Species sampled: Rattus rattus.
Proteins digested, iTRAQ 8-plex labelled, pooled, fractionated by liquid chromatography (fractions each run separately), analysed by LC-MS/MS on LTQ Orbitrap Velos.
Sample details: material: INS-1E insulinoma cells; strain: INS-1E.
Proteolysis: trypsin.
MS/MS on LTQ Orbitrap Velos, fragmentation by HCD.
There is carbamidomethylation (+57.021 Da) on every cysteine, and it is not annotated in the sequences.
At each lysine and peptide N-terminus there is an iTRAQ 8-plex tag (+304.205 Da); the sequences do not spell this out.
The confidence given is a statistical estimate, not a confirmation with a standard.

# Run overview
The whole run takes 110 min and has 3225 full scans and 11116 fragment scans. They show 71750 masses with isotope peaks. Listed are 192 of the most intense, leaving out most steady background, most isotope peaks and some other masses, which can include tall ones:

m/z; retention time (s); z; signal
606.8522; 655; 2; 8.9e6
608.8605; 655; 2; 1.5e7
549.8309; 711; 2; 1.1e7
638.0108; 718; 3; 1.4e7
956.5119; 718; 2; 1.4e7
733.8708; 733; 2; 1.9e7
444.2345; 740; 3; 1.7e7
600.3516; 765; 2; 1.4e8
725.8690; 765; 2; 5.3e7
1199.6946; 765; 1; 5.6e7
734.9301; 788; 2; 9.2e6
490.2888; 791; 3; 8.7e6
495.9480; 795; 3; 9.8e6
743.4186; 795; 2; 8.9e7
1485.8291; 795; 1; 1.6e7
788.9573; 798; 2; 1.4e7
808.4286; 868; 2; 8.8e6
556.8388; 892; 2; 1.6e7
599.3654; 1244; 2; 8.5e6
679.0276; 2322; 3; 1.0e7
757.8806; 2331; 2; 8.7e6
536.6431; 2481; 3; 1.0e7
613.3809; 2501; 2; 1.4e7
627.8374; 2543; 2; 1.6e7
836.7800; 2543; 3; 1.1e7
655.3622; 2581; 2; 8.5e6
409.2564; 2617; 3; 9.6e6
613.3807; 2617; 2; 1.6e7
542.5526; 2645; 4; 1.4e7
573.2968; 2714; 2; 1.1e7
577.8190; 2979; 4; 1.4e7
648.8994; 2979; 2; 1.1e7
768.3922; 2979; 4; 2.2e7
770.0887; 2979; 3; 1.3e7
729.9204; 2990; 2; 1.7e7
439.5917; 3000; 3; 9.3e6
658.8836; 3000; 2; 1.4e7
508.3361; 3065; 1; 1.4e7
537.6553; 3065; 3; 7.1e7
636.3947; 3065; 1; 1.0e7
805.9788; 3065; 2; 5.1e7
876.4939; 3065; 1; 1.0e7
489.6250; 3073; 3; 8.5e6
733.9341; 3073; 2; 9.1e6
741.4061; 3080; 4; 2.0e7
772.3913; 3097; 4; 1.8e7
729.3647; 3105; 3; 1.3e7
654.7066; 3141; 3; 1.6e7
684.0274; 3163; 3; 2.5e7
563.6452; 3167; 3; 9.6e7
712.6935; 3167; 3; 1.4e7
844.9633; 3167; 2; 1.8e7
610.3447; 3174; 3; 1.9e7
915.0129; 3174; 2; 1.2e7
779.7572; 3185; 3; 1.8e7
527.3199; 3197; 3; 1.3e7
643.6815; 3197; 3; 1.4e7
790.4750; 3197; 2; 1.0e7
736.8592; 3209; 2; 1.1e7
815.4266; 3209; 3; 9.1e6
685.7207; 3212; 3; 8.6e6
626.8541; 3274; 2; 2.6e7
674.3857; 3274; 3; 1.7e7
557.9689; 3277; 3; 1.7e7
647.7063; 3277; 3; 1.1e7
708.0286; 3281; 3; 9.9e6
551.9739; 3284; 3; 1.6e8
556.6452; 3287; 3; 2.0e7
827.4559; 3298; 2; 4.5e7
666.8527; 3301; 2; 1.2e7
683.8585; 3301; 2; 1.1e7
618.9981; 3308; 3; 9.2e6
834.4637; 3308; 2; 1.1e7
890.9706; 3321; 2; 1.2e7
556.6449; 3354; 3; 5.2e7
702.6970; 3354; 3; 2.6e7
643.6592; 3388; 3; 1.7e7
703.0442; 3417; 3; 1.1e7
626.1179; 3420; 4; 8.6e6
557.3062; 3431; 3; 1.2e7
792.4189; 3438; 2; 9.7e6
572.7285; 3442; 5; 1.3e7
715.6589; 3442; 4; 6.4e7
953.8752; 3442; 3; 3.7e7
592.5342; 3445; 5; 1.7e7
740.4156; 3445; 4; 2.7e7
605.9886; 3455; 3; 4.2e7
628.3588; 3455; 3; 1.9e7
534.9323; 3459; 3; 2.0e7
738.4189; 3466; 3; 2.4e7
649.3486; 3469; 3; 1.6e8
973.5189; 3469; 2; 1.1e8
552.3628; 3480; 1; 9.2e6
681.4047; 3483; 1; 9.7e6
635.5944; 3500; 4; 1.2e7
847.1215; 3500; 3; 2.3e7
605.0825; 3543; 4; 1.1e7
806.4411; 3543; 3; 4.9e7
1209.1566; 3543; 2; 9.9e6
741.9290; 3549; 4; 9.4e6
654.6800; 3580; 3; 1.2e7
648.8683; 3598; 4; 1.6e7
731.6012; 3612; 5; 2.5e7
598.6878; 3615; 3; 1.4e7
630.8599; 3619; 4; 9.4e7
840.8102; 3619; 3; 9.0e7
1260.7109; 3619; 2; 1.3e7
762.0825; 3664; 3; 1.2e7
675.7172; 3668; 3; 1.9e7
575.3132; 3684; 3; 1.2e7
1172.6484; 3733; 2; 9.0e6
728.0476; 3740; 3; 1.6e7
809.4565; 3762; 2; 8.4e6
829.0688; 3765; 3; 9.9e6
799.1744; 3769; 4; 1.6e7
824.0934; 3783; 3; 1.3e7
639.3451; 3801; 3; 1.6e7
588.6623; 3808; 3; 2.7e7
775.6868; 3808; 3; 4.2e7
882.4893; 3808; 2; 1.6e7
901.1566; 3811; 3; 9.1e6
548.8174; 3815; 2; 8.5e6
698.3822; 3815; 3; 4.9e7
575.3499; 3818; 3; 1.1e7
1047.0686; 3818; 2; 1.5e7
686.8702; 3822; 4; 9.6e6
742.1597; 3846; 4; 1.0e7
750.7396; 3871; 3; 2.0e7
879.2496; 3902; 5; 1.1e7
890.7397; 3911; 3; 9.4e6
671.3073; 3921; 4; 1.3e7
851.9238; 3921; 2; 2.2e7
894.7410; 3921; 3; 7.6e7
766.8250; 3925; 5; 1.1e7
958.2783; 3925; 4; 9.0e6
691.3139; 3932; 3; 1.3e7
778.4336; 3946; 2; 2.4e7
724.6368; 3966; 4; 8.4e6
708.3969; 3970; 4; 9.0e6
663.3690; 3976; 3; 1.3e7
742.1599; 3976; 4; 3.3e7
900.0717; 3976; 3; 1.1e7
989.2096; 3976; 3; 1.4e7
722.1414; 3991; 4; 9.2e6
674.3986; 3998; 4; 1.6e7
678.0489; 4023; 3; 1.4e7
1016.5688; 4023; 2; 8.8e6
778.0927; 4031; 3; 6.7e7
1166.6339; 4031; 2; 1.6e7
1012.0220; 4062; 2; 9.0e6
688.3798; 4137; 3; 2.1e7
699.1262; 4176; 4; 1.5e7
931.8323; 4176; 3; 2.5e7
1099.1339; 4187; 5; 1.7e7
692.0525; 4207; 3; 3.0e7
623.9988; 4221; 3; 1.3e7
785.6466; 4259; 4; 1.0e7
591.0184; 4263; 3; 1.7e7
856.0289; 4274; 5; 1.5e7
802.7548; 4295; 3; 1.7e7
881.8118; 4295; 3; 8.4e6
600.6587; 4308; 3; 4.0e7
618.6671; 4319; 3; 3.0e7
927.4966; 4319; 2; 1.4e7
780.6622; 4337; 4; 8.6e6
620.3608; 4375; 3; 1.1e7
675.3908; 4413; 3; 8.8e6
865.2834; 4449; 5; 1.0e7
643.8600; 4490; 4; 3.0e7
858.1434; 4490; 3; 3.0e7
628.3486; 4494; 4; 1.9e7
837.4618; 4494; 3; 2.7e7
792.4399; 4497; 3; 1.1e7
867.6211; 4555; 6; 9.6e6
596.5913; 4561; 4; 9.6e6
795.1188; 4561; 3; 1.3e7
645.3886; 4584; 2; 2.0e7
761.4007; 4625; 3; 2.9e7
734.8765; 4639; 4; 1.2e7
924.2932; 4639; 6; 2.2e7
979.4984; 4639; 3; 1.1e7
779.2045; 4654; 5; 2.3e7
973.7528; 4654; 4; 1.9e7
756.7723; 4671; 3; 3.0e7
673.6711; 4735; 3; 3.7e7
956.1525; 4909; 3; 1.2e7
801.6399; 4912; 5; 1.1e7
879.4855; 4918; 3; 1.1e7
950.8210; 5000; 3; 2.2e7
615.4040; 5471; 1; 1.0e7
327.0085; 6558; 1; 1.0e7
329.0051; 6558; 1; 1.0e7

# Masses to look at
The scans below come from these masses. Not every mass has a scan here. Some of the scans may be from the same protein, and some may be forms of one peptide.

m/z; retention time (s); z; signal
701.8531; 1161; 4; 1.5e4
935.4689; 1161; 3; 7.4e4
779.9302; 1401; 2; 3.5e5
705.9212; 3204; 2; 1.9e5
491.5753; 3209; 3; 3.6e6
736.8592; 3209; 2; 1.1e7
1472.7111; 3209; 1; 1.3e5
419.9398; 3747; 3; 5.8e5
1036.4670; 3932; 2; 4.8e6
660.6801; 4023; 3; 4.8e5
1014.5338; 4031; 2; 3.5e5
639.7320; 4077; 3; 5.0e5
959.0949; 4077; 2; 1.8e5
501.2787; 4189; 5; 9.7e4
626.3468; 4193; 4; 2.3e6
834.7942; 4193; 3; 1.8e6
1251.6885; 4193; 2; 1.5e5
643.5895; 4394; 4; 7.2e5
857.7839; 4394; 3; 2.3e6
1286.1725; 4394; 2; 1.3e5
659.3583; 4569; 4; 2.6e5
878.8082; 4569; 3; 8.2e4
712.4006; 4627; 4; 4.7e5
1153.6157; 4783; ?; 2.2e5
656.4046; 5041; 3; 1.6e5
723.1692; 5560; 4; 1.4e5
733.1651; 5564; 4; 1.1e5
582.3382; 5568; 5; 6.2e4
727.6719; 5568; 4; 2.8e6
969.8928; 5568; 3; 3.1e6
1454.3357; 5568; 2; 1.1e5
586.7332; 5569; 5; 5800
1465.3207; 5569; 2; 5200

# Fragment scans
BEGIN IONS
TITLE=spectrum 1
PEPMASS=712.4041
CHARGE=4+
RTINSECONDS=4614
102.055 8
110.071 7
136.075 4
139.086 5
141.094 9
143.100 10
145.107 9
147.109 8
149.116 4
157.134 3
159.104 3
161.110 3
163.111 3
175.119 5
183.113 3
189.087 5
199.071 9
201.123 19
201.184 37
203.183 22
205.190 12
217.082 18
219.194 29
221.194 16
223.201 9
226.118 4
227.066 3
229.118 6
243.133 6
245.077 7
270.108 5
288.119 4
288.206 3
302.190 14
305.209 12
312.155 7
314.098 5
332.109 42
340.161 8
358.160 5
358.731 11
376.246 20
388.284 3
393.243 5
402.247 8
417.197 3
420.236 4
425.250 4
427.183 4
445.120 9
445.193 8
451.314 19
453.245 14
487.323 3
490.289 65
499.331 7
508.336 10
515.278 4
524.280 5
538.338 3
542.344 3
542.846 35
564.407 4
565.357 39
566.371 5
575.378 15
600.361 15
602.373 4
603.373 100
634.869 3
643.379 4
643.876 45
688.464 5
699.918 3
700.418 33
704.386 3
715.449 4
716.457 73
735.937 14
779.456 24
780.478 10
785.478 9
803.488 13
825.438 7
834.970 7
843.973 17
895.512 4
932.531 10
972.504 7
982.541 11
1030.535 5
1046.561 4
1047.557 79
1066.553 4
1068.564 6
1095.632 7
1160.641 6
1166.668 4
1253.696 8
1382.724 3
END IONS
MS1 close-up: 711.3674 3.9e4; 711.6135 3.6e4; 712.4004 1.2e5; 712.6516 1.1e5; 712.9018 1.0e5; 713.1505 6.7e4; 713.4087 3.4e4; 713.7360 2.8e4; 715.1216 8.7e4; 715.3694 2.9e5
Fragment matches:
- y1 +K, 451.314
- y2 +G, 508.336
- y3 +G, 565.357
- y4++ +K, 499.331
- y5++ +S, 542.846
- y6++ +D, 600.361
- y7++ +S, 643.876
- y8++ +I, 700.418
- y9++ +A, 735.937
- y10++ +S, 779.456
- y11++ +E, 843.973
- b1 +A, 376.246
- b2 +N, 490.289
- b3 +L, 603.373
- b4 +I, 716.457
- b5 +S, 803.488
- b6 +E, 932.531
- b7 +D, 1047.557
- b8 +I, 1160.641
- y7-H2O++, 634.869
- y11-H2O++, 834.970
- b5-H2O, 785.478
- b7-NH3, 1030.535
- a3, 575.378
- a4, 688.464
- internal-IS-H2O, 183.113
- internal-SE-CO, 189.087
- internal-SE-H2O, 199.071
- internal-IS, 201.123
- internal-SE, 217.082
- internal-ED-H2O, 227.066
- internal-DI, 229.118
- internal-IE, 243.133
- internal-ED, 245.077
- internal-ESA-H2O, 270.108
- internal-ESA, 288.119
- internal-SED-H2O, 314.098
- internal-SED, 332.109
- internal-EDI, 358.160
- internal-ISED, 445.193
- imm E, 102.055
- cleaved tag, 305.209
Sequence: ANLISEDIESAISDSKGGK
ID confidence: 0.99

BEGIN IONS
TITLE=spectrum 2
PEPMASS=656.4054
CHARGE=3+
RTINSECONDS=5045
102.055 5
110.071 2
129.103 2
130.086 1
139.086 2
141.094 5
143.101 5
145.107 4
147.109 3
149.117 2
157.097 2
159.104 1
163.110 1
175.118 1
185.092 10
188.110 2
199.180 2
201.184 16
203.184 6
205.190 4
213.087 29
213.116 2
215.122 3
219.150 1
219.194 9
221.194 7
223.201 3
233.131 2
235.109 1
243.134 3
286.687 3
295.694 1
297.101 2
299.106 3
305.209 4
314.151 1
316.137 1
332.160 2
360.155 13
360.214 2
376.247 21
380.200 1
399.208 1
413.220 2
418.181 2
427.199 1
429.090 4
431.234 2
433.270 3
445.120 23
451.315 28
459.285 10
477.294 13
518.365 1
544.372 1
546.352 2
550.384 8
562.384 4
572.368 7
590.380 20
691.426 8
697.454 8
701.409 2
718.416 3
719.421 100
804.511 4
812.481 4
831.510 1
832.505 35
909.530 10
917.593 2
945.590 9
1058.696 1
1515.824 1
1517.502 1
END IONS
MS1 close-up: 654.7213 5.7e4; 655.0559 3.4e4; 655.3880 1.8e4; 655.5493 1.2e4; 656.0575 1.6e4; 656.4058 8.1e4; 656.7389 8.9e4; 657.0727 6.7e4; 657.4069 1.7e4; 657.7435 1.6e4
Fragment matches:
- y1 +K, 451.315
- y2 +V, 550.384
- y3 +F, 697.454
- y4 +D, 812.481
- y5 +P, 909.530
- b1 +A, 376.247
- b2 +T, 477.294
- b3 +L, 590.380
- b4 +E, 719.421
- b5 +I, 832.505
- b6 +L, 945.590
- b2-H2O, 459.285
- b3-H2O, 572.368
- b4-H2O, 701.409
- a3, 562.384
- a4, 691.426
- a5, 804.511
- a6, 917.593
- internal-PD-CO, 185.092
- internal-PD, 213.087
- internal-LE, 243.134
- internal-PDF, 360.155
- imm E, 102.055
- cleaved tag, 305.209
Sequence: ATLEILIPDFVK
ID confidence: 0.99

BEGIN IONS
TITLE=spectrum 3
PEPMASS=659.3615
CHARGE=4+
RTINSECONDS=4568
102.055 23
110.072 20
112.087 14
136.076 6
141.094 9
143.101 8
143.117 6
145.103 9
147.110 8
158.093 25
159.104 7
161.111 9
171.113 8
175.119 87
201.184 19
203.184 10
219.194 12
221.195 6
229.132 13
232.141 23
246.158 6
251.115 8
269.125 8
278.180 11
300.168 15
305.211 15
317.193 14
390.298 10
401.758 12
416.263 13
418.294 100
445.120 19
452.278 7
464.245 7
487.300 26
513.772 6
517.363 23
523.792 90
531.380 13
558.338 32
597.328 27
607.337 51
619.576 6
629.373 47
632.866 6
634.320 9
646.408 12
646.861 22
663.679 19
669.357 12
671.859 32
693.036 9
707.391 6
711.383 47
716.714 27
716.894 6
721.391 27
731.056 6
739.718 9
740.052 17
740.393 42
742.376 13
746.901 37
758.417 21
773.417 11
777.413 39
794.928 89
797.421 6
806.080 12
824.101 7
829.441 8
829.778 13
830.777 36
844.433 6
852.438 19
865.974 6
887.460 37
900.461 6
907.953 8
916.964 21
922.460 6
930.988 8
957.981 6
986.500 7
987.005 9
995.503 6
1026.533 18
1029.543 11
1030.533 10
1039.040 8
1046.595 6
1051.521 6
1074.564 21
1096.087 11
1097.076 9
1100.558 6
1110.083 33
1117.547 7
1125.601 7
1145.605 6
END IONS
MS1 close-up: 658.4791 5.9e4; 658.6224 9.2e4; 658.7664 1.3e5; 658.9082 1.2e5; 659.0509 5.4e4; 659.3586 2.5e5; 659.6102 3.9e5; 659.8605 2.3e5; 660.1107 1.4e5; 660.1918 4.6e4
Fragment matches:
- y1 +R, 175.119
- y2 +A, 246.158
- y3 +A, 317.193
- y4 +V, 416.263
- y5 +A, 487.300
- y6 +A, 558.338
- y7 +A, 629.373
- y8 +E, 758.417
- y9 +E, 887.460
- y12++ +AVR, 607.337
- y13++ +E, 671.859
- y14++ +V, 721.391
- y15++ +F, 794.928
- y16++ +D, 852.438
- y17++ +E, 916.964
- y18+++ +R, 663.679
- y20+++ +VE, 739.718
- b1 +L, 418.294
- b2 +V, 517.363
- b3 +E, 646.408
- b4++ +R, 401.758
- b6++ +ED, 523.792
- b7++ +F, 597.328
- b8++ +V, 646.861
- b9++ +E, 711.383
- b10++ +A, 746.901
- b14+++, 669.357
- b15++ +A, 1039.040
- b15+++, 693.036
- b16++ +A, 1074.564
- b16+++, 716.714
- b17++ +A, 1110.083
- b17+++, 740.393
- b18+++ +V, 773.417
- y1-NH3, 158.093
- y2-NH3, 229.132
- y3-NH3, 300.168
- y10-NH3, 1026.533
- y10-NH3++, 513.772
- y11-NH3, 1125.601
- y17-H2O++, 907.953
- y18-NH3++, 986.500
- y20-NH3++, 1100.558
- b6-NH3, 1029.543
- b12-NH3++, 865.974
- b15-NH3++, 1030.533
- a1, 390.298
- internal-AV-CO, 143.117
- internal-AV, 171.113
- imm E, 102.055
- imm R-NH3, 112.087
- cleaved tag, 305.211
- y20+++ 13C, 740.052
- y18-NH3++ 13C, 987.005
Sequence: LVEREDFVEAVREEAAAVAAR
ID confidence: 0.90

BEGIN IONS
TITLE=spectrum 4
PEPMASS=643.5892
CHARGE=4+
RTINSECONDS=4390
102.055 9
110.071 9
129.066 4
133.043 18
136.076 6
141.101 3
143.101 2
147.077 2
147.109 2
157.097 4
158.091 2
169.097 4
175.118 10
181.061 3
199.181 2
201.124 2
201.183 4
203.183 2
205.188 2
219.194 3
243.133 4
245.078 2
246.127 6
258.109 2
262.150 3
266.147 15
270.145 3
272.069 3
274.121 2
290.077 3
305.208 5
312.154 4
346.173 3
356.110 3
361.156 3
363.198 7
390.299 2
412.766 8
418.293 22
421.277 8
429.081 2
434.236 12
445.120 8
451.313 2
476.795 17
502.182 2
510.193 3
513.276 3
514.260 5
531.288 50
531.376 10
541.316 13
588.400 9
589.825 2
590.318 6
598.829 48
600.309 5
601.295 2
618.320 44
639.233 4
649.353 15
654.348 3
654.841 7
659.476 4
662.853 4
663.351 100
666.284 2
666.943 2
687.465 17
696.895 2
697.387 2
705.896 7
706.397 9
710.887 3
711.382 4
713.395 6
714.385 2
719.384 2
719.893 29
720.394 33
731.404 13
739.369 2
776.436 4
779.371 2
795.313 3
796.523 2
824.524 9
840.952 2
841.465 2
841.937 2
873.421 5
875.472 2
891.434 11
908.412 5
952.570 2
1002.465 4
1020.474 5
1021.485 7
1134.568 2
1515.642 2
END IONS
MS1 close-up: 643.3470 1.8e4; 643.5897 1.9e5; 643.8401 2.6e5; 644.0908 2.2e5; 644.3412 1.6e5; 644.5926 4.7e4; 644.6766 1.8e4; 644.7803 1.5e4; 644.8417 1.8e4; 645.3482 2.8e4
Fragment matches:
- y1 +R, 175.118
- y2 +S, 262.150
- y3 +T, 363.198
- y4 +A, 434.236
- y5 +P, 531.288
- y5++, 266.147
- y6 +S, 618.320
- y7 +L, 731.404
- y8 +C, 891.434
- y9 +E, 1020.474
- b1 +I, 418.293
- b2 +I, 531.376
- b3 +G, 588.400
- b4 +V, 687.465
- b5 +H, 824.524
- b5++, 412.766
- b6 +Q, 952.570
- b6++, 476.795
- b7++ +E, 541.316
- b8++ +D, 598.829
- b9++ +E, 663.351
- b10++ +L, 719.893
- b11++ +L, 776.436
- b12++ +E, 840.952
- y1-NH3, 158.091
- y3-NH3, 346.173
- y5-H2O, 513.276
- y5-NH3, 514.260
- y6-H2O, 600.309
- y6-NH3, 601.295
- y7-H2O, 713.395
- y7-NH3, 714.385
- y8-H2O, 873.421
- y9-H2O, 1002.465
- b8-H2O++, 589.825
- b8-NH3++, 590.318
- b9-H2O++, 654.348
- b9-NH3++, 654.841
- b10-H2O++, 710.887
- b10-NH3++, 711.382
- a1, 390.299
- a4, 659.476
- a5, 796.523
- internal-PA-CO, 141.101
- internal-GV, 157.097
- internal-PA, 169.097
- internal-LS, 201.124
- internal-EL, 243.133
- internal-ED, 245.078
- internal-CL-CO, 246.127
- internal-QE, 258.109
- internal-PAT, 270.145
- internal-EC-H2O, 272.069
- internal-CL, 274.121
- internal-EC, 290.077
- internal-CLS, 361.156
- internal-QEDE, 502.182
- internal-HQED, 510.193
- imm E, 102.055
- imm H, 110.071
- imm C(cam), 133.043
- cleaved tag, 305.208
- b10++ 13C, 720.394
- b12++ 13C, 841.465
Sequence: IIGVHQEDELLECLSPATSR
ID confidence: 0.99

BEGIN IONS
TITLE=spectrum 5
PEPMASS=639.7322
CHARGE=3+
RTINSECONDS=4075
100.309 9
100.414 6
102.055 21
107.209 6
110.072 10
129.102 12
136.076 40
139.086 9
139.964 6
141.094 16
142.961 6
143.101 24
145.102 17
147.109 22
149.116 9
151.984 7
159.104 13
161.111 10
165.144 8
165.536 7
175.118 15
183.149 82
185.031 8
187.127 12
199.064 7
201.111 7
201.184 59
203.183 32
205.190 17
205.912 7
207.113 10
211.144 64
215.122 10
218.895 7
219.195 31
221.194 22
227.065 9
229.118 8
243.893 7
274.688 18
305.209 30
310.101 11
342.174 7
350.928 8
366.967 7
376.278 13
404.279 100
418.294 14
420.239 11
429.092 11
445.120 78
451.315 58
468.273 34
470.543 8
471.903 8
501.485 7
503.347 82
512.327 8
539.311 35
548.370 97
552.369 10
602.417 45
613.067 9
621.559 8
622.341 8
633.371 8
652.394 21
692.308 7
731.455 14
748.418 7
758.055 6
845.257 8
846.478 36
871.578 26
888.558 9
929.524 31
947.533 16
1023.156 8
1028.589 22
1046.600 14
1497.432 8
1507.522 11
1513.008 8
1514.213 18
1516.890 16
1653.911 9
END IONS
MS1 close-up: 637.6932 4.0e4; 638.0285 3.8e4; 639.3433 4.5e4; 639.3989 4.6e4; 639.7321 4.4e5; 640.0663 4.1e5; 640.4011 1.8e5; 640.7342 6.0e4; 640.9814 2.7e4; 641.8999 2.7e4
Fragment matches:
- y1 +K, 451.315
- y2 +P, 548.370
- y2++, 274.688
- y5 +PII, 871.578
- b1 +V, 404.279
- b2 +V, 503.347
- b3 +V, 602.417
- b4 +E, 731.455
- b5 +D, 846.478
- b6 +T, 947.533
- b7 +V, 1046.600
- b6-H2O, 929.524
- b7-H2O, 1028.589
- a1, 376.278
- imm E, 102.055
- cleaved tag, 305.209
Sequence: VVVEDTVPIIPK
ID confidence: 0.99

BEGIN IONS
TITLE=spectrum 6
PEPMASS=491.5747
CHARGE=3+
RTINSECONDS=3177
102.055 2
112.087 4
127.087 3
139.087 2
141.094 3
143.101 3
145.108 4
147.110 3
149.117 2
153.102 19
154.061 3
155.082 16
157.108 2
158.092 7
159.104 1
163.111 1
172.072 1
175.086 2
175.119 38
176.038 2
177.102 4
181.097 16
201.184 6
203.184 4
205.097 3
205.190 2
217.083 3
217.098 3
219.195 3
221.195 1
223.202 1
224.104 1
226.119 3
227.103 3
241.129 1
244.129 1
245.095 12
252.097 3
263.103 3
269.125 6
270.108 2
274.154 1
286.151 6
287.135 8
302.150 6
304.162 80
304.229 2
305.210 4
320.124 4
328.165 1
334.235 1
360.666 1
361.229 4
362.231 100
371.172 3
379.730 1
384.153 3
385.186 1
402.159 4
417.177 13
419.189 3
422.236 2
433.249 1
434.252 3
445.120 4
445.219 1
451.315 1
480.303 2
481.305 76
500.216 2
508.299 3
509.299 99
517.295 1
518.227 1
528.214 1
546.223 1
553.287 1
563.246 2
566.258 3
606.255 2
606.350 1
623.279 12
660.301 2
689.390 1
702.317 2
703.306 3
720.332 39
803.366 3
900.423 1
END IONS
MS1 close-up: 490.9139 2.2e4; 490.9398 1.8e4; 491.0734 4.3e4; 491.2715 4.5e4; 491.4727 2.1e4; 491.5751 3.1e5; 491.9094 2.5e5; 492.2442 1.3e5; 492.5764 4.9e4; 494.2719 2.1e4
Fragment matches:
- y1 +R, 175.119
- y2 +E, 304.162
- y3 +D, 419.189
- y4 +F, 566.258
- y5 +G, 623.279
- y6 +P, 720.332
- y6++, 360.666
- y9+++ +FPM(+15.99), 371.172
- b1 +G, 362.231
- b2 +F, 509.299
- b3 +P, 606.350
- y1-H2O, 157.108
- y1-NH3, 158.092
- y2-H2O, 286.151
- y2-NH3, 287.135
- y3-NH3, 402.159
- y5-NH3, 606.255
- y6-H2O, 702.317
- y6-NH3, 703.306
- y7-CH4SO, 803.366
- y8-CH4SO, 900.423
- b4-CH4SO, 689.390
- a1, 334.235
- a2, 481.305
- internal-PG-CO, 127.087
- internal-PG, 155.082
- internal-GF-CO, 177.102
- internal-GF, 205.097
- internal-PM(+15.99)-CO, 217.098
- internal-PM(+15.99), 245.095
- internal-FD, 263.103
- internal-PGF, 302.150
- internal-GFD, 320.124
- internal-PGFD, 417.177
- internal-PGFDE, 546.223
- imm E, 102.055
- imm R-NH3, 112.087
- cleaved tag, 305.210
Sequence: GFPM(+15.99)PGFDER
ID confidence: 0.99

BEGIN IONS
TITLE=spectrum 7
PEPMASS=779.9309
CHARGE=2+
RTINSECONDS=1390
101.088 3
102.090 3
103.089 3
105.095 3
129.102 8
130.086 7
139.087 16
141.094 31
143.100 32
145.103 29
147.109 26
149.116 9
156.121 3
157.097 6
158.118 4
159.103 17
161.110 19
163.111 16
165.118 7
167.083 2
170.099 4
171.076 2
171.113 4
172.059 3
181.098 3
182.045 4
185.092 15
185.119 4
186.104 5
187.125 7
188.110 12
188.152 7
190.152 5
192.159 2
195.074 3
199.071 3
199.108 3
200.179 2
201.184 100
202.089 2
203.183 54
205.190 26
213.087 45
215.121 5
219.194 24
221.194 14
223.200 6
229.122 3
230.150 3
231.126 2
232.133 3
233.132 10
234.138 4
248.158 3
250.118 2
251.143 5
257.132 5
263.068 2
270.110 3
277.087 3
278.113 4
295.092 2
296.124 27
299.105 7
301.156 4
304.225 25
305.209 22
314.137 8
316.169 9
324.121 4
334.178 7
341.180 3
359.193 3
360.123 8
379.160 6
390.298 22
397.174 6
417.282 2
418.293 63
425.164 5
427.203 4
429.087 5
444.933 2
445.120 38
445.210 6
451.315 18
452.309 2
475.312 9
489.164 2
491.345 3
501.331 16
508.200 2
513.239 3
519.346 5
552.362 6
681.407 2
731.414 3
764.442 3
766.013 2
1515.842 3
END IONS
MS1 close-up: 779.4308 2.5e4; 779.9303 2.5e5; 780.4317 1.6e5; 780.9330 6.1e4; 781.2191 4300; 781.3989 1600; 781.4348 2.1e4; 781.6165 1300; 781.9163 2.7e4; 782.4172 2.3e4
Fragment matches: none made
Sequence: unidentified

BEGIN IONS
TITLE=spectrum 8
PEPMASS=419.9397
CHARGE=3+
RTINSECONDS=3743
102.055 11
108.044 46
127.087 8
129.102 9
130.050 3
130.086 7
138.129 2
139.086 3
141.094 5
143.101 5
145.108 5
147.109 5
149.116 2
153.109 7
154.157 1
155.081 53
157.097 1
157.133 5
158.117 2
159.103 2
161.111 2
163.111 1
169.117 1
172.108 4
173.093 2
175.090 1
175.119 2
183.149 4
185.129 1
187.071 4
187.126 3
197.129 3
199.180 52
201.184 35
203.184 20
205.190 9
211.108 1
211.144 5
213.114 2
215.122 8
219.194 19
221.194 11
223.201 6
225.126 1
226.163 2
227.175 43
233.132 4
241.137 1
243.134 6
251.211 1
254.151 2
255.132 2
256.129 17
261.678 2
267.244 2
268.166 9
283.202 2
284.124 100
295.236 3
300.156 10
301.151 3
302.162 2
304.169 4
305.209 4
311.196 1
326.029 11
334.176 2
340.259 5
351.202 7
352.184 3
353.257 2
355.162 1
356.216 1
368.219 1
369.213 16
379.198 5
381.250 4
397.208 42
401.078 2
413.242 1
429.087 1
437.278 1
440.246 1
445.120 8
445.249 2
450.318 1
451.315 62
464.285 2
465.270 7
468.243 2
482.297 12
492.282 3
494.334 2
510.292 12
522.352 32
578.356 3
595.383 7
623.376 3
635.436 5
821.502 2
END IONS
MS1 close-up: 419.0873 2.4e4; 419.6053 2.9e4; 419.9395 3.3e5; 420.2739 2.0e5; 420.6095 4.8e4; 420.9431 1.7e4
Fragment matches: none made
Sequence: unassigned

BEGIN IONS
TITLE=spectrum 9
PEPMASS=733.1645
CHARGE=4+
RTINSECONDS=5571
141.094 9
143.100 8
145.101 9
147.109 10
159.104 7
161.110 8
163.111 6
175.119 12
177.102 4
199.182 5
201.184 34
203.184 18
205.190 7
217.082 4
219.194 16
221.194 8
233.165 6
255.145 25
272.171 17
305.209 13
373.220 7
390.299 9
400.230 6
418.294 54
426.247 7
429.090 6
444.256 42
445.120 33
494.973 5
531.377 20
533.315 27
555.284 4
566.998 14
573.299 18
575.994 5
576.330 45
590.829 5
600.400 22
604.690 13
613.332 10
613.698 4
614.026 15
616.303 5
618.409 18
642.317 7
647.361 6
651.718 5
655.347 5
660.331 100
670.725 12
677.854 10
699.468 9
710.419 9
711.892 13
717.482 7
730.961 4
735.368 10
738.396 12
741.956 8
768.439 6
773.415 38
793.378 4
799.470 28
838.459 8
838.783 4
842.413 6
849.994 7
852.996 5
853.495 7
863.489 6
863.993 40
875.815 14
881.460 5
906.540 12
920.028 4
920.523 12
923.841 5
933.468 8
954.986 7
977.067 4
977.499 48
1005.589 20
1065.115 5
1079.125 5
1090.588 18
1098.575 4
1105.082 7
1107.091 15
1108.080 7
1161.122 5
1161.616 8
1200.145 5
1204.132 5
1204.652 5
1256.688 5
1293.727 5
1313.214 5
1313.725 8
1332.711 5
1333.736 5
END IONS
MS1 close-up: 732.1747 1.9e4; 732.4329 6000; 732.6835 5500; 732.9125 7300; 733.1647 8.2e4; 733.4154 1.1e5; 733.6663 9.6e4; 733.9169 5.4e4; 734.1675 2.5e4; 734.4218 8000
Fragment matches:
- y1 +R, 175.119
- y2 +P, 272.171
- y3 +T, 373.220
- y4 +A, 444.256
- y5 +E, 573.299
- y6 +S, 660.331
- y7 +I, 773.415
- y9 +GF, 977.499
- y10 +L, 1090.588
- y12 +EI, 1332.711
- y13++ +D(+21.98), 735.368
- y15++ +VD, 842.413
- y17++ +PK, 1107.091
- y17+++, 738.396
- y19++ +SV, 1200.145
- y20++ +L, 1256.688
- b1 +I, 418.294
- b2 +L, 531.377
- b3 +S, 618.409
- b4 +V, 717.482
- b8++, 730.961
- b9++ +D(+21.98), 799.470
- b10++ +E, 863.993
- b12++ +IL, 977.067
- b13++ +G, 1005.589
- b14++ +F, 1079.125
- y2-NH3, 255.145
- y4-H2O, 426.247
- y5-H2O, 555.284
- y6-H2O, 642.317
- y17-NH3++, 1098.575
- b3-H2O, 600.400
- b4-H2O, 699.468
- a1, 390.299
- internal-SE, 217.082
- internal-PKVDD(+21.98), 881.460
- cleaved tag, 305.209
- y12 13C, 1333.736
Sequence: ILSVPKVDDEILGFISEATPR and a sodium ion in place of a proton (+21.982 Da), position not fixed by the fragments
ID confidence: 0.90

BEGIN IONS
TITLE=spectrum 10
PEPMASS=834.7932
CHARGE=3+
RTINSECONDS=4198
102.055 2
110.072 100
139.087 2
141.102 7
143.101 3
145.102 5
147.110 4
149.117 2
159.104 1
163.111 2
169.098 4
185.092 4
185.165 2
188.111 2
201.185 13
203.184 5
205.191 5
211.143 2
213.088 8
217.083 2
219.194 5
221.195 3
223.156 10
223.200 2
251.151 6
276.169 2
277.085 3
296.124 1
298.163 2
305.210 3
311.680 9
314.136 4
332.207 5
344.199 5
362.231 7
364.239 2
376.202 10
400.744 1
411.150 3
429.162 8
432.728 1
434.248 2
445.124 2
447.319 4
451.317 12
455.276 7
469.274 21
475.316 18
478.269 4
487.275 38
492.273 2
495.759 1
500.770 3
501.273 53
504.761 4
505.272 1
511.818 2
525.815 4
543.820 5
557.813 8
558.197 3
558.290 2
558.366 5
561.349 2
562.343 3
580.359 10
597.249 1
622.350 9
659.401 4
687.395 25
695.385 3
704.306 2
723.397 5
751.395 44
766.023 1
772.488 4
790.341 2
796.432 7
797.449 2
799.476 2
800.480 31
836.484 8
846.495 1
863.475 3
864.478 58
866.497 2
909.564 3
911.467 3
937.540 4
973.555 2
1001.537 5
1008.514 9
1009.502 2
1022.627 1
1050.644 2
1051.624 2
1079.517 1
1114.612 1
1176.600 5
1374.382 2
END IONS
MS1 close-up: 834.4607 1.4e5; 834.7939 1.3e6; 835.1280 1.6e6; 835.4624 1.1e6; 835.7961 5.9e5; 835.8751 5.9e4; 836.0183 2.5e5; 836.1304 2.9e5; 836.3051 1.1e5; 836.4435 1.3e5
Fragment matches:
- y1 +K, 451.317
- y2 +E, 580.359
- y3 +D, 695.385
- y4 +T, 796.432
- y5 +D, 911.467
- y6 +P, 1008.514
- y6++, 504.761
- y8 +PA, 1176.600
- b1 +G, 362.231
- b2 +L, 475.316
- b3 +M(+15.99), 622.350
- b4 +E, 751.395
- b5 +L, 864.478
- b6 +H, 1001.537
- b6++, 501.273
- b7 +L, 1114.612
- b7++, 557.813
- y2-H2O, 562.343
- y6-H2O++, 495.759
- b4-CH4SO, 687.395
- b5-CH4SO, 800.480
- b6-CH4SO, 937.540
- a2, 447.319
- a4, 723.397
- a5, 836.484
- internal-PA-CO, 141.102
- internal-PA, 169.098
- internal-PD-CO, 185.092
- internal-LP, 211.143
- internal-PD, 213.088
- internal-DT, 217.083
- internal-LH-CO, 223.156
- internal-LH, 251.151
- internal-M(+15.99)E, 277.085
- internal-PDT-H2O, 296.124
- internal-PDT, 314.136
- internal-LHL, 364.239
- internal-PDTD, 429.162
- internal-PDTDE, 558.197
- internal-PAPDTD, 597.249
- imm E, 102.055
- imm H, 110.072
- cleaved tag, 305.210
- y4 13C, 797.449
- y6 13C, 1009.502
Sequence: GLM(+15.99)ELHLVLPAPDTDEK
ID confidence: 0.99

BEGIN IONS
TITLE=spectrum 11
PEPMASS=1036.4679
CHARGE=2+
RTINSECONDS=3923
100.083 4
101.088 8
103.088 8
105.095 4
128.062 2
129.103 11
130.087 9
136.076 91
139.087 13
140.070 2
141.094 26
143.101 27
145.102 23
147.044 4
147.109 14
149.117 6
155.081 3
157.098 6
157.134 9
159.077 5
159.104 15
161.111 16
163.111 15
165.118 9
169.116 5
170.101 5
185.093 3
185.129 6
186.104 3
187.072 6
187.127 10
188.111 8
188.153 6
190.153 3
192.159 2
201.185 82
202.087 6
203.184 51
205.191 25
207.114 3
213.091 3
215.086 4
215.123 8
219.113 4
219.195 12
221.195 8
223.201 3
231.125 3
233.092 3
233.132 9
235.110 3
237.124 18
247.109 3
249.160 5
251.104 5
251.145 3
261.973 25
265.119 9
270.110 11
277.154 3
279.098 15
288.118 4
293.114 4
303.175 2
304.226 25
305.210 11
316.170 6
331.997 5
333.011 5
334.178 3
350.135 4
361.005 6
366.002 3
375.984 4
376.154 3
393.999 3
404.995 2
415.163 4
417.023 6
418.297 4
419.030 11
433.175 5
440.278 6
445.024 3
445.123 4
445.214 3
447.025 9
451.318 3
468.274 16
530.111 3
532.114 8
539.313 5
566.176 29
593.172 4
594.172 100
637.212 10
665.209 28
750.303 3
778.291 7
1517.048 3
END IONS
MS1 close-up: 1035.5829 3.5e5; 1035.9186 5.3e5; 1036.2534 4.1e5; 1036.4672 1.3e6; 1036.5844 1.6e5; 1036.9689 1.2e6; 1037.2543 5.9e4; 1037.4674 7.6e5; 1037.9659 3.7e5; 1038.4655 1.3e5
Fragment matches: none made
Sequence: no peptide assigned

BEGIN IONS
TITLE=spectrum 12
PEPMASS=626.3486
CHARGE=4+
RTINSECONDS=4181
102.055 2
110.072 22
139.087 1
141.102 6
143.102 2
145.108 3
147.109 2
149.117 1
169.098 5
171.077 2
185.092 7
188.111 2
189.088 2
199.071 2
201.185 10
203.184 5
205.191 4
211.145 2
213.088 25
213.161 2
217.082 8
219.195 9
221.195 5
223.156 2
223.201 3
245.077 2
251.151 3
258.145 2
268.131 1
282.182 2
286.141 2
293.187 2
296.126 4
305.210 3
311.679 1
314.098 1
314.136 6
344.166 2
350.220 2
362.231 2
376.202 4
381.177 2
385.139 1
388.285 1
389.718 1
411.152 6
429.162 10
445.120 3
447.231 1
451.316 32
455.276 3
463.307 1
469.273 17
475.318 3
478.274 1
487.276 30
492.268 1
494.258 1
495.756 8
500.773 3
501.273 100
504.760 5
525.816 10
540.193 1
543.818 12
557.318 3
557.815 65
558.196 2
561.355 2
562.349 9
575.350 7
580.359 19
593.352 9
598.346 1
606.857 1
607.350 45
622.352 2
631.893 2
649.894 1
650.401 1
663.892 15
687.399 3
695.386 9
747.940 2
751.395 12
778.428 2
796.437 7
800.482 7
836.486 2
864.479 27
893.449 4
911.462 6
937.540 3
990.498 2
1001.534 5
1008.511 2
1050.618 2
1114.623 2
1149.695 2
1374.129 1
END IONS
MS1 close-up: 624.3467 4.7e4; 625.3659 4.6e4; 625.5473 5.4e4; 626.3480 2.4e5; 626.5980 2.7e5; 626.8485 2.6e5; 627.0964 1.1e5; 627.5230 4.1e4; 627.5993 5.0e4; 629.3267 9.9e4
The same neutral mass as scan 10, at another charge and at about the same time. Shared peaks include scan 10's b7++, y1, y2, y3, y4, y5, y6 and y6++.
Fragment matches:
- y1 +K, 451.316
- y2 +E, 580.359
- y3 +D, 695.386
- y4 +T, 796.437
- y5 +D, 911.462
- y6 +P, 1008.511
- y6++, 504.760
- b1 +G, 362.231
- b2 +L, 475.318
- b3 +M(+15.99), 622.352
- b4 +E, 751.395
- b5 +L, 864.479
- b6 +H, 1001.534
- b6++, 501.273
- b7 +L, 1114.623
- b7++, 557.815
- b8++ +V, 607.350
- b9++ +L, 663.892
- b11++ +PA, 747.940
- y2-H2O, 562.349
- y4-H2O, 778.428
- y4-H2O++, 389.718
- y5-H2O, 893.449
- y5-H2O++, 447.231
- y6-H2O, 990.498
- y6-H2O++, 495.756
- b4-CH4SO, 687.399
- b5-CH4SO, 800.482
- b6-CH4SO, 937.540
- b6-H2O++, 492.268
- b7-CH4SO, 1050.618
- b8-CH4SO, 1149.695
- b8-H2O++, 598.346
- a5, 836.486
- internal-PA-CO, 141.102
- internal-PA, 169.098
- internal-PD-CO, 185.092
- internal-DT-CO, 189.088
- internal-DT-H2O, 199.071
- internal-LP, 211.145
- internal-PD, 213.088
- internal-LV, 213.161
- internal-DT, 217.082
- internal-LH-CO, 223.156
- internal-DE, 245.077
- internal-LH, 251.151
- internal-LPA, 282.182
- internal-PDT-H2O, 296.126
- internal-PDT, 314.136
- internal-HLV, 350.220
- internal-PAPD, 381.177
- internal-PDTD, 429.162
- internal-LHLV, 463.307
- internal-PDTDE, 558.196
- imm E, 102.055
- imm H, 110.072
- cleaved tag, 305.210
Sequence: GLM(+15.99)ELHLVLPAPDTDEK
ID confidence: 0.99

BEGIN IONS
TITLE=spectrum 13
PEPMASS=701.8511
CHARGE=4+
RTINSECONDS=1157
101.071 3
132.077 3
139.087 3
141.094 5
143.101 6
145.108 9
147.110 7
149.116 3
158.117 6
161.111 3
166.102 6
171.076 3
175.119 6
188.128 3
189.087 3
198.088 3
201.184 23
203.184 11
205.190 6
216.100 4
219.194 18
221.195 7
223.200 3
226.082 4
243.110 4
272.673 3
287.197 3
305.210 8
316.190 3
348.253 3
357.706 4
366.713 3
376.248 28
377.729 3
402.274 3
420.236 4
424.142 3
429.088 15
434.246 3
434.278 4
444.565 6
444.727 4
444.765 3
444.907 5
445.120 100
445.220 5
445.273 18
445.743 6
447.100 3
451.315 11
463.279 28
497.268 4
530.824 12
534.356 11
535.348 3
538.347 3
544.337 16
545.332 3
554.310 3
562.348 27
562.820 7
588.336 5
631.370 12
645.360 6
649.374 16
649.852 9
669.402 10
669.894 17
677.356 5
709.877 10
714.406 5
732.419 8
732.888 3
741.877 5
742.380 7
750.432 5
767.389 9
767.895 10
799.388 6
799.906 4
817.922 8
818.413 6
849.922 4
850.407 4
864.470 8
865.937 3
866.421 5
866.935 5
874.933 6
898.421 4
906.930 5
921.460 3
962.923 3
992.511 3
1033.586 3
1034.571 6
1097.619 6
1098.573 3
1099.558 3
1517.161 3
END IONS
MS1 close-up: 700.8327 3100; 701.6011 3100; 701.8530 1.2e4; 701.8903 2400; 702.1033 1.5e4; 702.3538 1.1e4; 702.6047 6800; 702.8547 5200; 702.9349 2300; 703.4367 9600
Fragment matches:
- y1 +K, 451.315
- y3++ +RM(+15.99), 377.729
- y4++ +L, 434.278
- y6++ +QE, 562.820
- y8++ +ND, 677.356
- y9++ +E, 741.877
- y10++ +D, 799.388
- y11++ +T, 849.922
- y12++ +N, 906.930
- b1 +A, 376.248
- b2 +S, 463.279
- b3 +V, 562.348
- b4 +S, 649.374
- b5 +T, 750.432
- b6 +N, 864.470
- b7 +Q, 992.511
- y4-CH4SO++, 402.274
- y6-CH4SO++, 530.824
- y6-NH3++, 554.310
- y8-CH4SO++, 645.360
- y9-CH4SO++, 709.877
- y10-CH4SO++, 767.389
- y11-CH4SO++, 817.922
- y12-CH4SO++, 874.933
- y12-NH3++, 898.421
- b2-H2O, 445.273
- b3-H2O, 544.337
- b4-H2O, 631.370
- b5-H2O, 732.419
- a1, 348.253
- a3, 534.356
- imm Q, 101.071
- cleaved tag, 305.210
- b3-H2O 13C, 545.332
- y9++ 13C, 742.380
- y10-CH4SO++ 13C, 767.895
- y11-CH4SO++ 13C, 818.413
Sequence: ASVSTNQNTDENDQELRM(+15.99)K
ID confidence: 0.99

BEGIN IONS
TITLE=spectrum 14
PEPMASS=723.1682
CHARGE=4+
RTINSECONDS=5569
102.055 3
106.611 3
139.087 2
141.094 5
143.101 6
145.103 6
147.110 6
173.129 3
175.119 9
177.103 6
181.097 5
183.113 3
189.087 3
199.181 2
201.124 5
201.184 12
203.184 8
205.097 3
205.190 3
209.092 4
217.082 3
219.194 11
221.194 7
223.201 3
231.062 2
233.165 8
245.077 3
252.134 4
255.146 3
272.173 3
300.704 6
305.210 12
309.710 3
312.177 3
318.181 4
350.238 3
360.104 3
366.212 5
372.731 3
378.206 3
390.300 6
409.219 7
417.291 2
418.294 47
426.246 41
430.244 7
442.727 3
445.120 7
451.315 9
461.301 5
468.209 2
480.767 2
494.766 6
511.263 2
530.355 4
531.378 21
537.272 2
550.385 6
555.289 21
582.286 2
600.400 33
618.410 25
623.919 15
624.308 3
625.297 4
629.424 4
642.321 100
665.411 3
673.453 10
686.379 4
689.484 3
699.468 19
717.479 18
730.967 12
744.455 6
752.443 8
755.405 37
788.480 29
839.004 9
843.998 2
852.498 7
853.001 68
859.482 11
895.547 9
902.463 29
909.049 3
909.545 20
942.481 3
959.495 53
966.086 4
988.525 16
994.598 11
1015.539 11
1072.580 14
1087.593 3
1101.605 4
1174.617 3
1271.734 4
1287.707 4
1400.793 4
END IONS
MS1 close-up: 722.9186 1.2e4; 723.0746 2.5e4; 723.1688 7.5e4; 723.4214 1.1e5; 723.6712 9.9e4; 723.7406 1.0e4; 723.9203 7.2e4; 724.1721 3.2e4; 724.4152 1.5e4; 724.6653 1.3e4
Relative to scan 9, the neutral mass is about 39.99 Da lighter. The peaks in common include scan 9's b1, b2, b3, b4, b8++, y1 and y2.
Fragment matches:
- y1 +R, 175.119
- y2 +P, 272.173
- y4 +AT(-18.01), 426.246
- y5 +E, 555.289
- y6 +S, 642.321
- y7 +I, 755.405
- y7++, 378.206
- y8 +F, 902.463
- y9 +G, 959.495
- y10 +L, 1072.580
- b1 +I, 418.294
- b2 +L, 531.378
- b3 +S, 618.410
- b4 +V, 717.479
- b6++ +PK, 623.919
- b7++ +V, 673.453
- b8++ +D, 730.967
- b9++ +D, 788.480
- b10++ +E, 853.001
- b11++ +I, 909.545
- b12++ +L, 966.086
- b13++ +G, 994.598
- y2-NH3, 255.146
- y4-NH3, 409.219
- y5-H2O, 537.272
- y6-H2O, 624.308
- y6-NH3, 625.297
- b3-H2O, 600.400
- b4-H2O, 699.468
- b10-H2O++, 843.998
- a1, 390.300
- a4, 689.484
- internal-LS-CO, 173.129
- internal-GF-CO, 177.103
- internal-T(-18.01)P, 181.097
- internal-LS-H2O, 183.113
- internal-SE-CO, 189.087
- internal-LS, 201.124
- internal-GF, 205.097
- internal-SE, 217.082
- internal-DD, 231.062
- internal-DE, 245.077
- internal-AT(-18.01)P, 252.134
- internal-LGF, 318.181
- internal-DDE, 360.104
- internal-PK, 530.355
- internal-VPK, 629.424
- internal-PKVD, 744.455
- internal-PKVDD, 859.482
- internal-PKVDDE, 988.525
- imm E, 102.055
- cleaved tag, 305.210
Sequence: ILSVPKVDDEILGFISEAT(-18.01)PR
ID confidence: 0.90

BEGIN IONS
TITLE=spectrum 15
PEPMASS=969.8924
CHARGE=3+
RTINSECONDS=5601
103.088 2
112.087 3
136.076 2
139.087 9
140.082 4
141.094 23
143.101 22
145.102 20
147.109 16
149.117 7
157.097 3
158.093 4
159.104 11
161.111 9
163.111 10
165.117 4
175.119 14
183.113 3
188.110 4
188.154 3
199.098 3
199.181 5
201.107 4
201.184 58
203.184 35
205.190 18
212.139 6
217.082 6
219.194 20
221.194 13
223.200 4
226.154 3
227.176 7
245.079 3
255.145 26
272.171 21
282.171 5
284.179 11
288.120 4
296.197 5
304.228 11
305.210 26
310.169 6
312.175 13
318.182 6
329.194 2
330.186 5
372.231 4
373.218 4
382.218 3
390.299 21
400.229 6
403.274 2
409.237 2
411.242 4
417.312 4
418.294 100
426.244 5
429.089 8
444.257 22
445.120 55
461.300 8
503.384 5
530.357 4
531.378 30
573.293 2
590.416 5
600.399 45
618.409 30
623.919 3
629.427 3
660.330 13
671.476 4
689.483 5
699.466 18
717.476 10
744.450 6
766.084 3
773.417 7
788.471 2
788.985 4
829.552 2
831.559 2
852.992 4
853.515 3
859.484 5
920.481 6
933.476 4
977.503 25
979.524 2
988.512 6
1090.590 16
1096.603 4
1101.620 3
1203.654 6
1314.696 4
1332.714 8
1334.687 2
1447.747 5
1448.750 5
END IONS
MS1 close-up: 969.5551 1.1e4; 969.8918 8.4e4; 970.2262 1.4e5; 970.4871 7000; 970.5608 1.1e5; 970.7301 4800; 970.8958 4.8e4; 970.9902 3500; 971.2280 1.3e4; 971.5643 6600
Relative to scan 14, the neutral mass is about 18.01 Da heavier. The peaks in common include scan 14's b2, b3, b4, b6++, b9++, b10++, y1 and y2. Moved by the same mass: scan 14's y4 to 444.257, y5 to 573.293, y6 to 660.330, y7 to 773.417, y8 to 920.481.
Fragment matches:
- y1 +R, 175.119
- y2 +P, 272.171
- y3 +T, 373.218
- y4 +A, 444.257
- y5 +E, 573.293
- y6 +S, 660.330
- y7 +I, 773.417
- y8 +F, 920.481
- y9 +G, 977.503
- y10 +L, 1090.590
- y11 +I, 1203.654
- y12 +E, 1332.714
- y13 +D, 1447.747
- b1 +I, 418.294
- b2 +L, 531.378
- b3 +S, 618.409
- b4 +V, 717.476
- b6++ +PK, 623.919
- b9++ +VDD, 788.471
- b10++ +E, 852.992
- y1-NH3, 158.093
- y2-NH3, 255.145
- y4-H2O, 426.244
- y12-H2O, 1314.696
- b3-H2O, 600.399
- b4-H2O, 699.466
- a1, 390.299
- a2, 503.384
- a3, 590.416
- a4, 689.483
- internal-IL-CO, 199.181
- internal-SE, 217.082
- internal-IL, 227.176
- internal-DE, 245.079
- internal-SEA, 288.120
- internal-LGF, 318.182
- internal-PK, 530.357
- internal-VPK, 629.427
- internal-PKVD, 744.450
- internal-PKVDD, 859.484
- internal-PKVDDE, 988.512
- imm R-NH3, 112.087
- cleaved tag, 305.210
- b9++ 13C, 788.985
- y13 13C, 1448.750
Sequence: ILSVPKVDDEILGFISEATPR
ID confidence: 0.99

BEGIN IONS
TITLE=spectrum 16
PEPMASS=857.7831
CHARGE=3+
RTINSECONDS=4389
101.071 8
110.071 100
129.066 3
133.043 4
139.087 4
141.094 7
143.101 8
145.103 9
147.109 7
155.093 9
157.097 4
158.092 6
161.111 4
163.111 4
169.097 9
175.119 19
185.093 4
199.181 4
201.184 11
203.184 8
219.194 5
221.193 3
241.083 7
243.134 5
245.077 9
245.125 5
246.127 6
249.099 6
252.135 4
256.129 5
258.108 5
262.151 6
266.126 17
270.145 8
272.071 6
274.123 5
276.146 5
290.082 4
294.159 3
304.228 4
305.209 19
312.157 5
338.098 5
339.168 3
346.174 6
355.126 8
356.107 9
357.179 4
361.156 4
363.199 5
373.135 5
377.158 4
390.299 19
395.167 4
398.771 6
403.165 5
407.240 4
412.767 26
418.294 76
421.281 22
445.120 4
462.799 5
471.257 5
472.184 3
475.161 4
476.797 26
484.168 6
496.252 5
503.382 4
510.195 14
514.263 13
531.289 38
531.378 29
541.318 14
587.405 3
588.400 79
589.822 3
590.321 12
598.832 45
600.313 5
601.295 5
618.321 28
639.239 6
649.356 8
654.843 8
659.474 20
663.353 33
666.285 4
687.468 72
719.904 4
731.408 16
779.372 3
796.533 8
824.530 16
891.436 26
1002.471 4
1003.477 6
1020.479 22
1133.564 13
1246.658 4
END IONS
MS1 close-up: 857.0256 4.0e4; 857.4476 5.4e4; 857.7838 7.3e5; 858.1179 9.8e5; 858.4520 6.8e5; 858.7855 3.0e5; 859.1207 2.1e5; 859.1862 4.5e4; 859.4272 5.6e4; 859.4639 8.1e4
The same neutral mass as scan 4, at another charge and at about the same time. Recurring here: that scan's y1, y2, y3, y5, y6, y7, y8 and y9.
Fragment matches:
- y1 +R, 175.119
- y2 +S, 262.151
- y3 +T, 363.199
- y5 +PA, 531.289
- y6 +S, 618.321
- y7 +L, 731.408
- y8 +C, 891.436
- y9 +E, 1020.479
- y10 +L, 1133.564
- y11 +L, 1246.658
- b1 +I, 418.294
- b2 +I, 531.378
- b3 +G, 588.400
- b4 +V, 687.468
- b5 +H, 824.530
- b5++, 412.767
- b6++ +Q, 476.797
- b7++ +E, 541.318
- b8++ +D, 598.832
- b9++ +E, 663.353
- y1-NH3, 158.092
- y2-NH3, 245.125
- y3-NH3, 346.174
- y5-NH3, 514.263
- y6-H2O, 600.313
- y6-NH3, 601.295
- y9-H2O, 1002.471
- b8-H2O++, 589.822
- b8-NH3++, 590.321
- b9-NH3++, 654.843
- a1, 390.299
- a2, 503.382
- a4, 659.474
- a5, 796.533
- internal-GV, 157.097
- internal-PA, 169.097
- internal-SP, 185.093
- internal-EL, 243.134
- internal-ED, 245.077
- internal-CL-CO, 246.127
- internal-PAT-H2O, 252.135
- internal-SPA, 256.129
- internal-QE, 258.108
- internal-HQ, 266.126
- internal-PAT, 270.145
- internal-EC-H2O, 272.071
- internal-CL, 274.123
- internal-EC, 290.082
- internal-GVH, 294.159
- internal-QED-H2O, 355.126
- internal-SPAT, 357.179
- internal-CLS, 361.156
- internal-QED, 373.135
- internal-HQE-H2O, 377.158
- internal-HQE, 395.167
- internal-LEC, 403.165
- internal-IGVH, 407.240
- internal-HQED, 510.195
- imm Q, 101.071
- imm H, 110.071
- imm C(cam), 133.043
- cleaved tag, 305.209
Sequence: IIGVHQEDELLECLSPATSR
ID confidence: 0.99

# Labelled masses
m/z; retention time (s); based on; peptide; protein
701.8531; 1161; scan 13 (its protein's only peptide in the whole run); ASVSTNQNTDENDQELRM(+15.99)K; Tnks1bp1 (rests on one peptide)
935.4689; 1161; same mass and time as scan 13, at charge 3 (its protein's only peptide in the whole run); ASVSTNQNTDENDQELRM(+15.99)K; Tnks1bp1 (rests on one peptide)
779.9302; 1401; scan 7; no label; -
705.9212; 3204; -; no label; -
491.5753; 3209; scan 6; GFPM(+15.99)PGFDER; Shmt2
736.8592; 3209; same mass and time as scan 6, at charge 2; GFPM(+15.99)PGFDER; Shmt2
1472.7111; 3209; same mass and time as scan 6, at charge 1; GFPM(+15.99)PGFDER; Shmt2
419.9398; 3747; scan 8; no label; -
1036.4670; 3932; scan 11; no label; -
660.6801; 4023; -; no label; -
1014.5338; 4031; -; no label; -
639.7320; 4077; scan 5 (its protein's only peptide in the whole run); VVVEDTVPIIPK; Trpc4 (rests on one peptide)
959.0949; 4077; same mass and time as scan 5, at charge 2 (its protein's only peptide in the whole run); VVVEDTVPIIPK; Trpc4 (rests on one peptide)
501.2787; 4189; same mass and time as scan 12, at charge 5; GLM(+15.99)ELHLVLPAPDTDEK; Gcn1
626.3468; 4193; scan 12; GLM(+15.99)ELHLVLPAPDTDEK; Gcn1
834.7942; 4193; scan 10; GLM(+15.99)ELHLVLPAPDTDEK; Gcn1
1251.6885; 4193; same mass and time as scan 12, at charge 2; GLM(+15.99)ELHLVLPAPDTDEK; Gcn1
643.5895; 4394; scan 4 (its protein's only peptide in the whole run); IIGVHQEDELLECLSPATSR; Usp7 (rests on one peptide)
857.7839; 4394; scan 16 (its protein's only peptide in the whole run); IIGVHQEDELLECLSPATSR; Usp7 (rests on one peptide)
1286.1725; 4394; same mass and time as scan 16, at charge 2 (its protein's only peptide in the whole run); IIGVHQEDELLECLSPATSR; Usp7 (rests on one peptide)
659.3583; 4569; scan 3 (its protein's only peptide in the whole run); LVEREDFVEAVREEAAAVAAR; Abtb1 (rests on one peptide)
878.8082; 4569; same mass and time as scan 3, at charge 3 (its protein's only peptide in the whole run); LVEREDFVEAVREEAAAVAAR; Abtb1 (rests on one peptide)
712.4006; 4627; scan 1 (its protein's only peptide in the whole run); ANLISEDIESAISDSKGGK; Eps8 (rests on one peptide)
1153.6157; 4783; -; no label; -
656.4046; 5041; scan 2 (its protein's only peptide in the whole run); ATLEILIPDFVK; Dgcr8 (rests on one peptide)
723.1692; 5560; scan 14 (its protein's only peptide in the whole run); ILSVPKVDDEILGFISEAT(-18.01)PR; Tmpo (rests on one peptide)
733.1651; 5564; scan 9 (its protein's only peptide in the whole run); ILSVPKVDDEILGFISEATPR with a sodium ion in place of a proton (+21.982 Da); the site is not settled; Tmpo (rests on one peptide)
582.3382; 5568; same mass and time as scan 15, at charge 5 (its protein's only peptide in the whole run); ILSVPKVDDEILGFISEATPR; Tmpo (rests on one peptide)
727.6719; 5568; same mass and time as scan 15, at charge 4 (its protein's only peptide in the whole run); ILSVPKVDDEILGFISEATPR; Tmpo (rests on one peptide)
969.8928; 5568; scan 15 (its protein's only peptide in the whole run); ILSVPKVDDEILGFISEATPR; Tmpo (rests on one peptide)
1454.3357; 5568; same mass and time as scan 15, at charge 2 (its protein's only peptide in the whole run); ILSVPKVDDEILGFISEATPR; Tmpo (rests on one peptide)
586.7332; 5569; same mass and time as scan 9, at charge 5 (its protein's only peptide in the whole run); ILSVPKVDDEILGFISEATPR, carrying a sodium ion in place of a proton (+21.982 Da) at an undetermined site; Tmpo (rests on one peptide)
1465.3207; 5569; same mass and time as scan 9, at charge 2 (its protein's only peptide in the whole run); ILSVPKVDDEILGFISEATPR with a sodium ion in place of a proton (+21.982 Da) (unlocalised); Tmpo (rests on one peptide)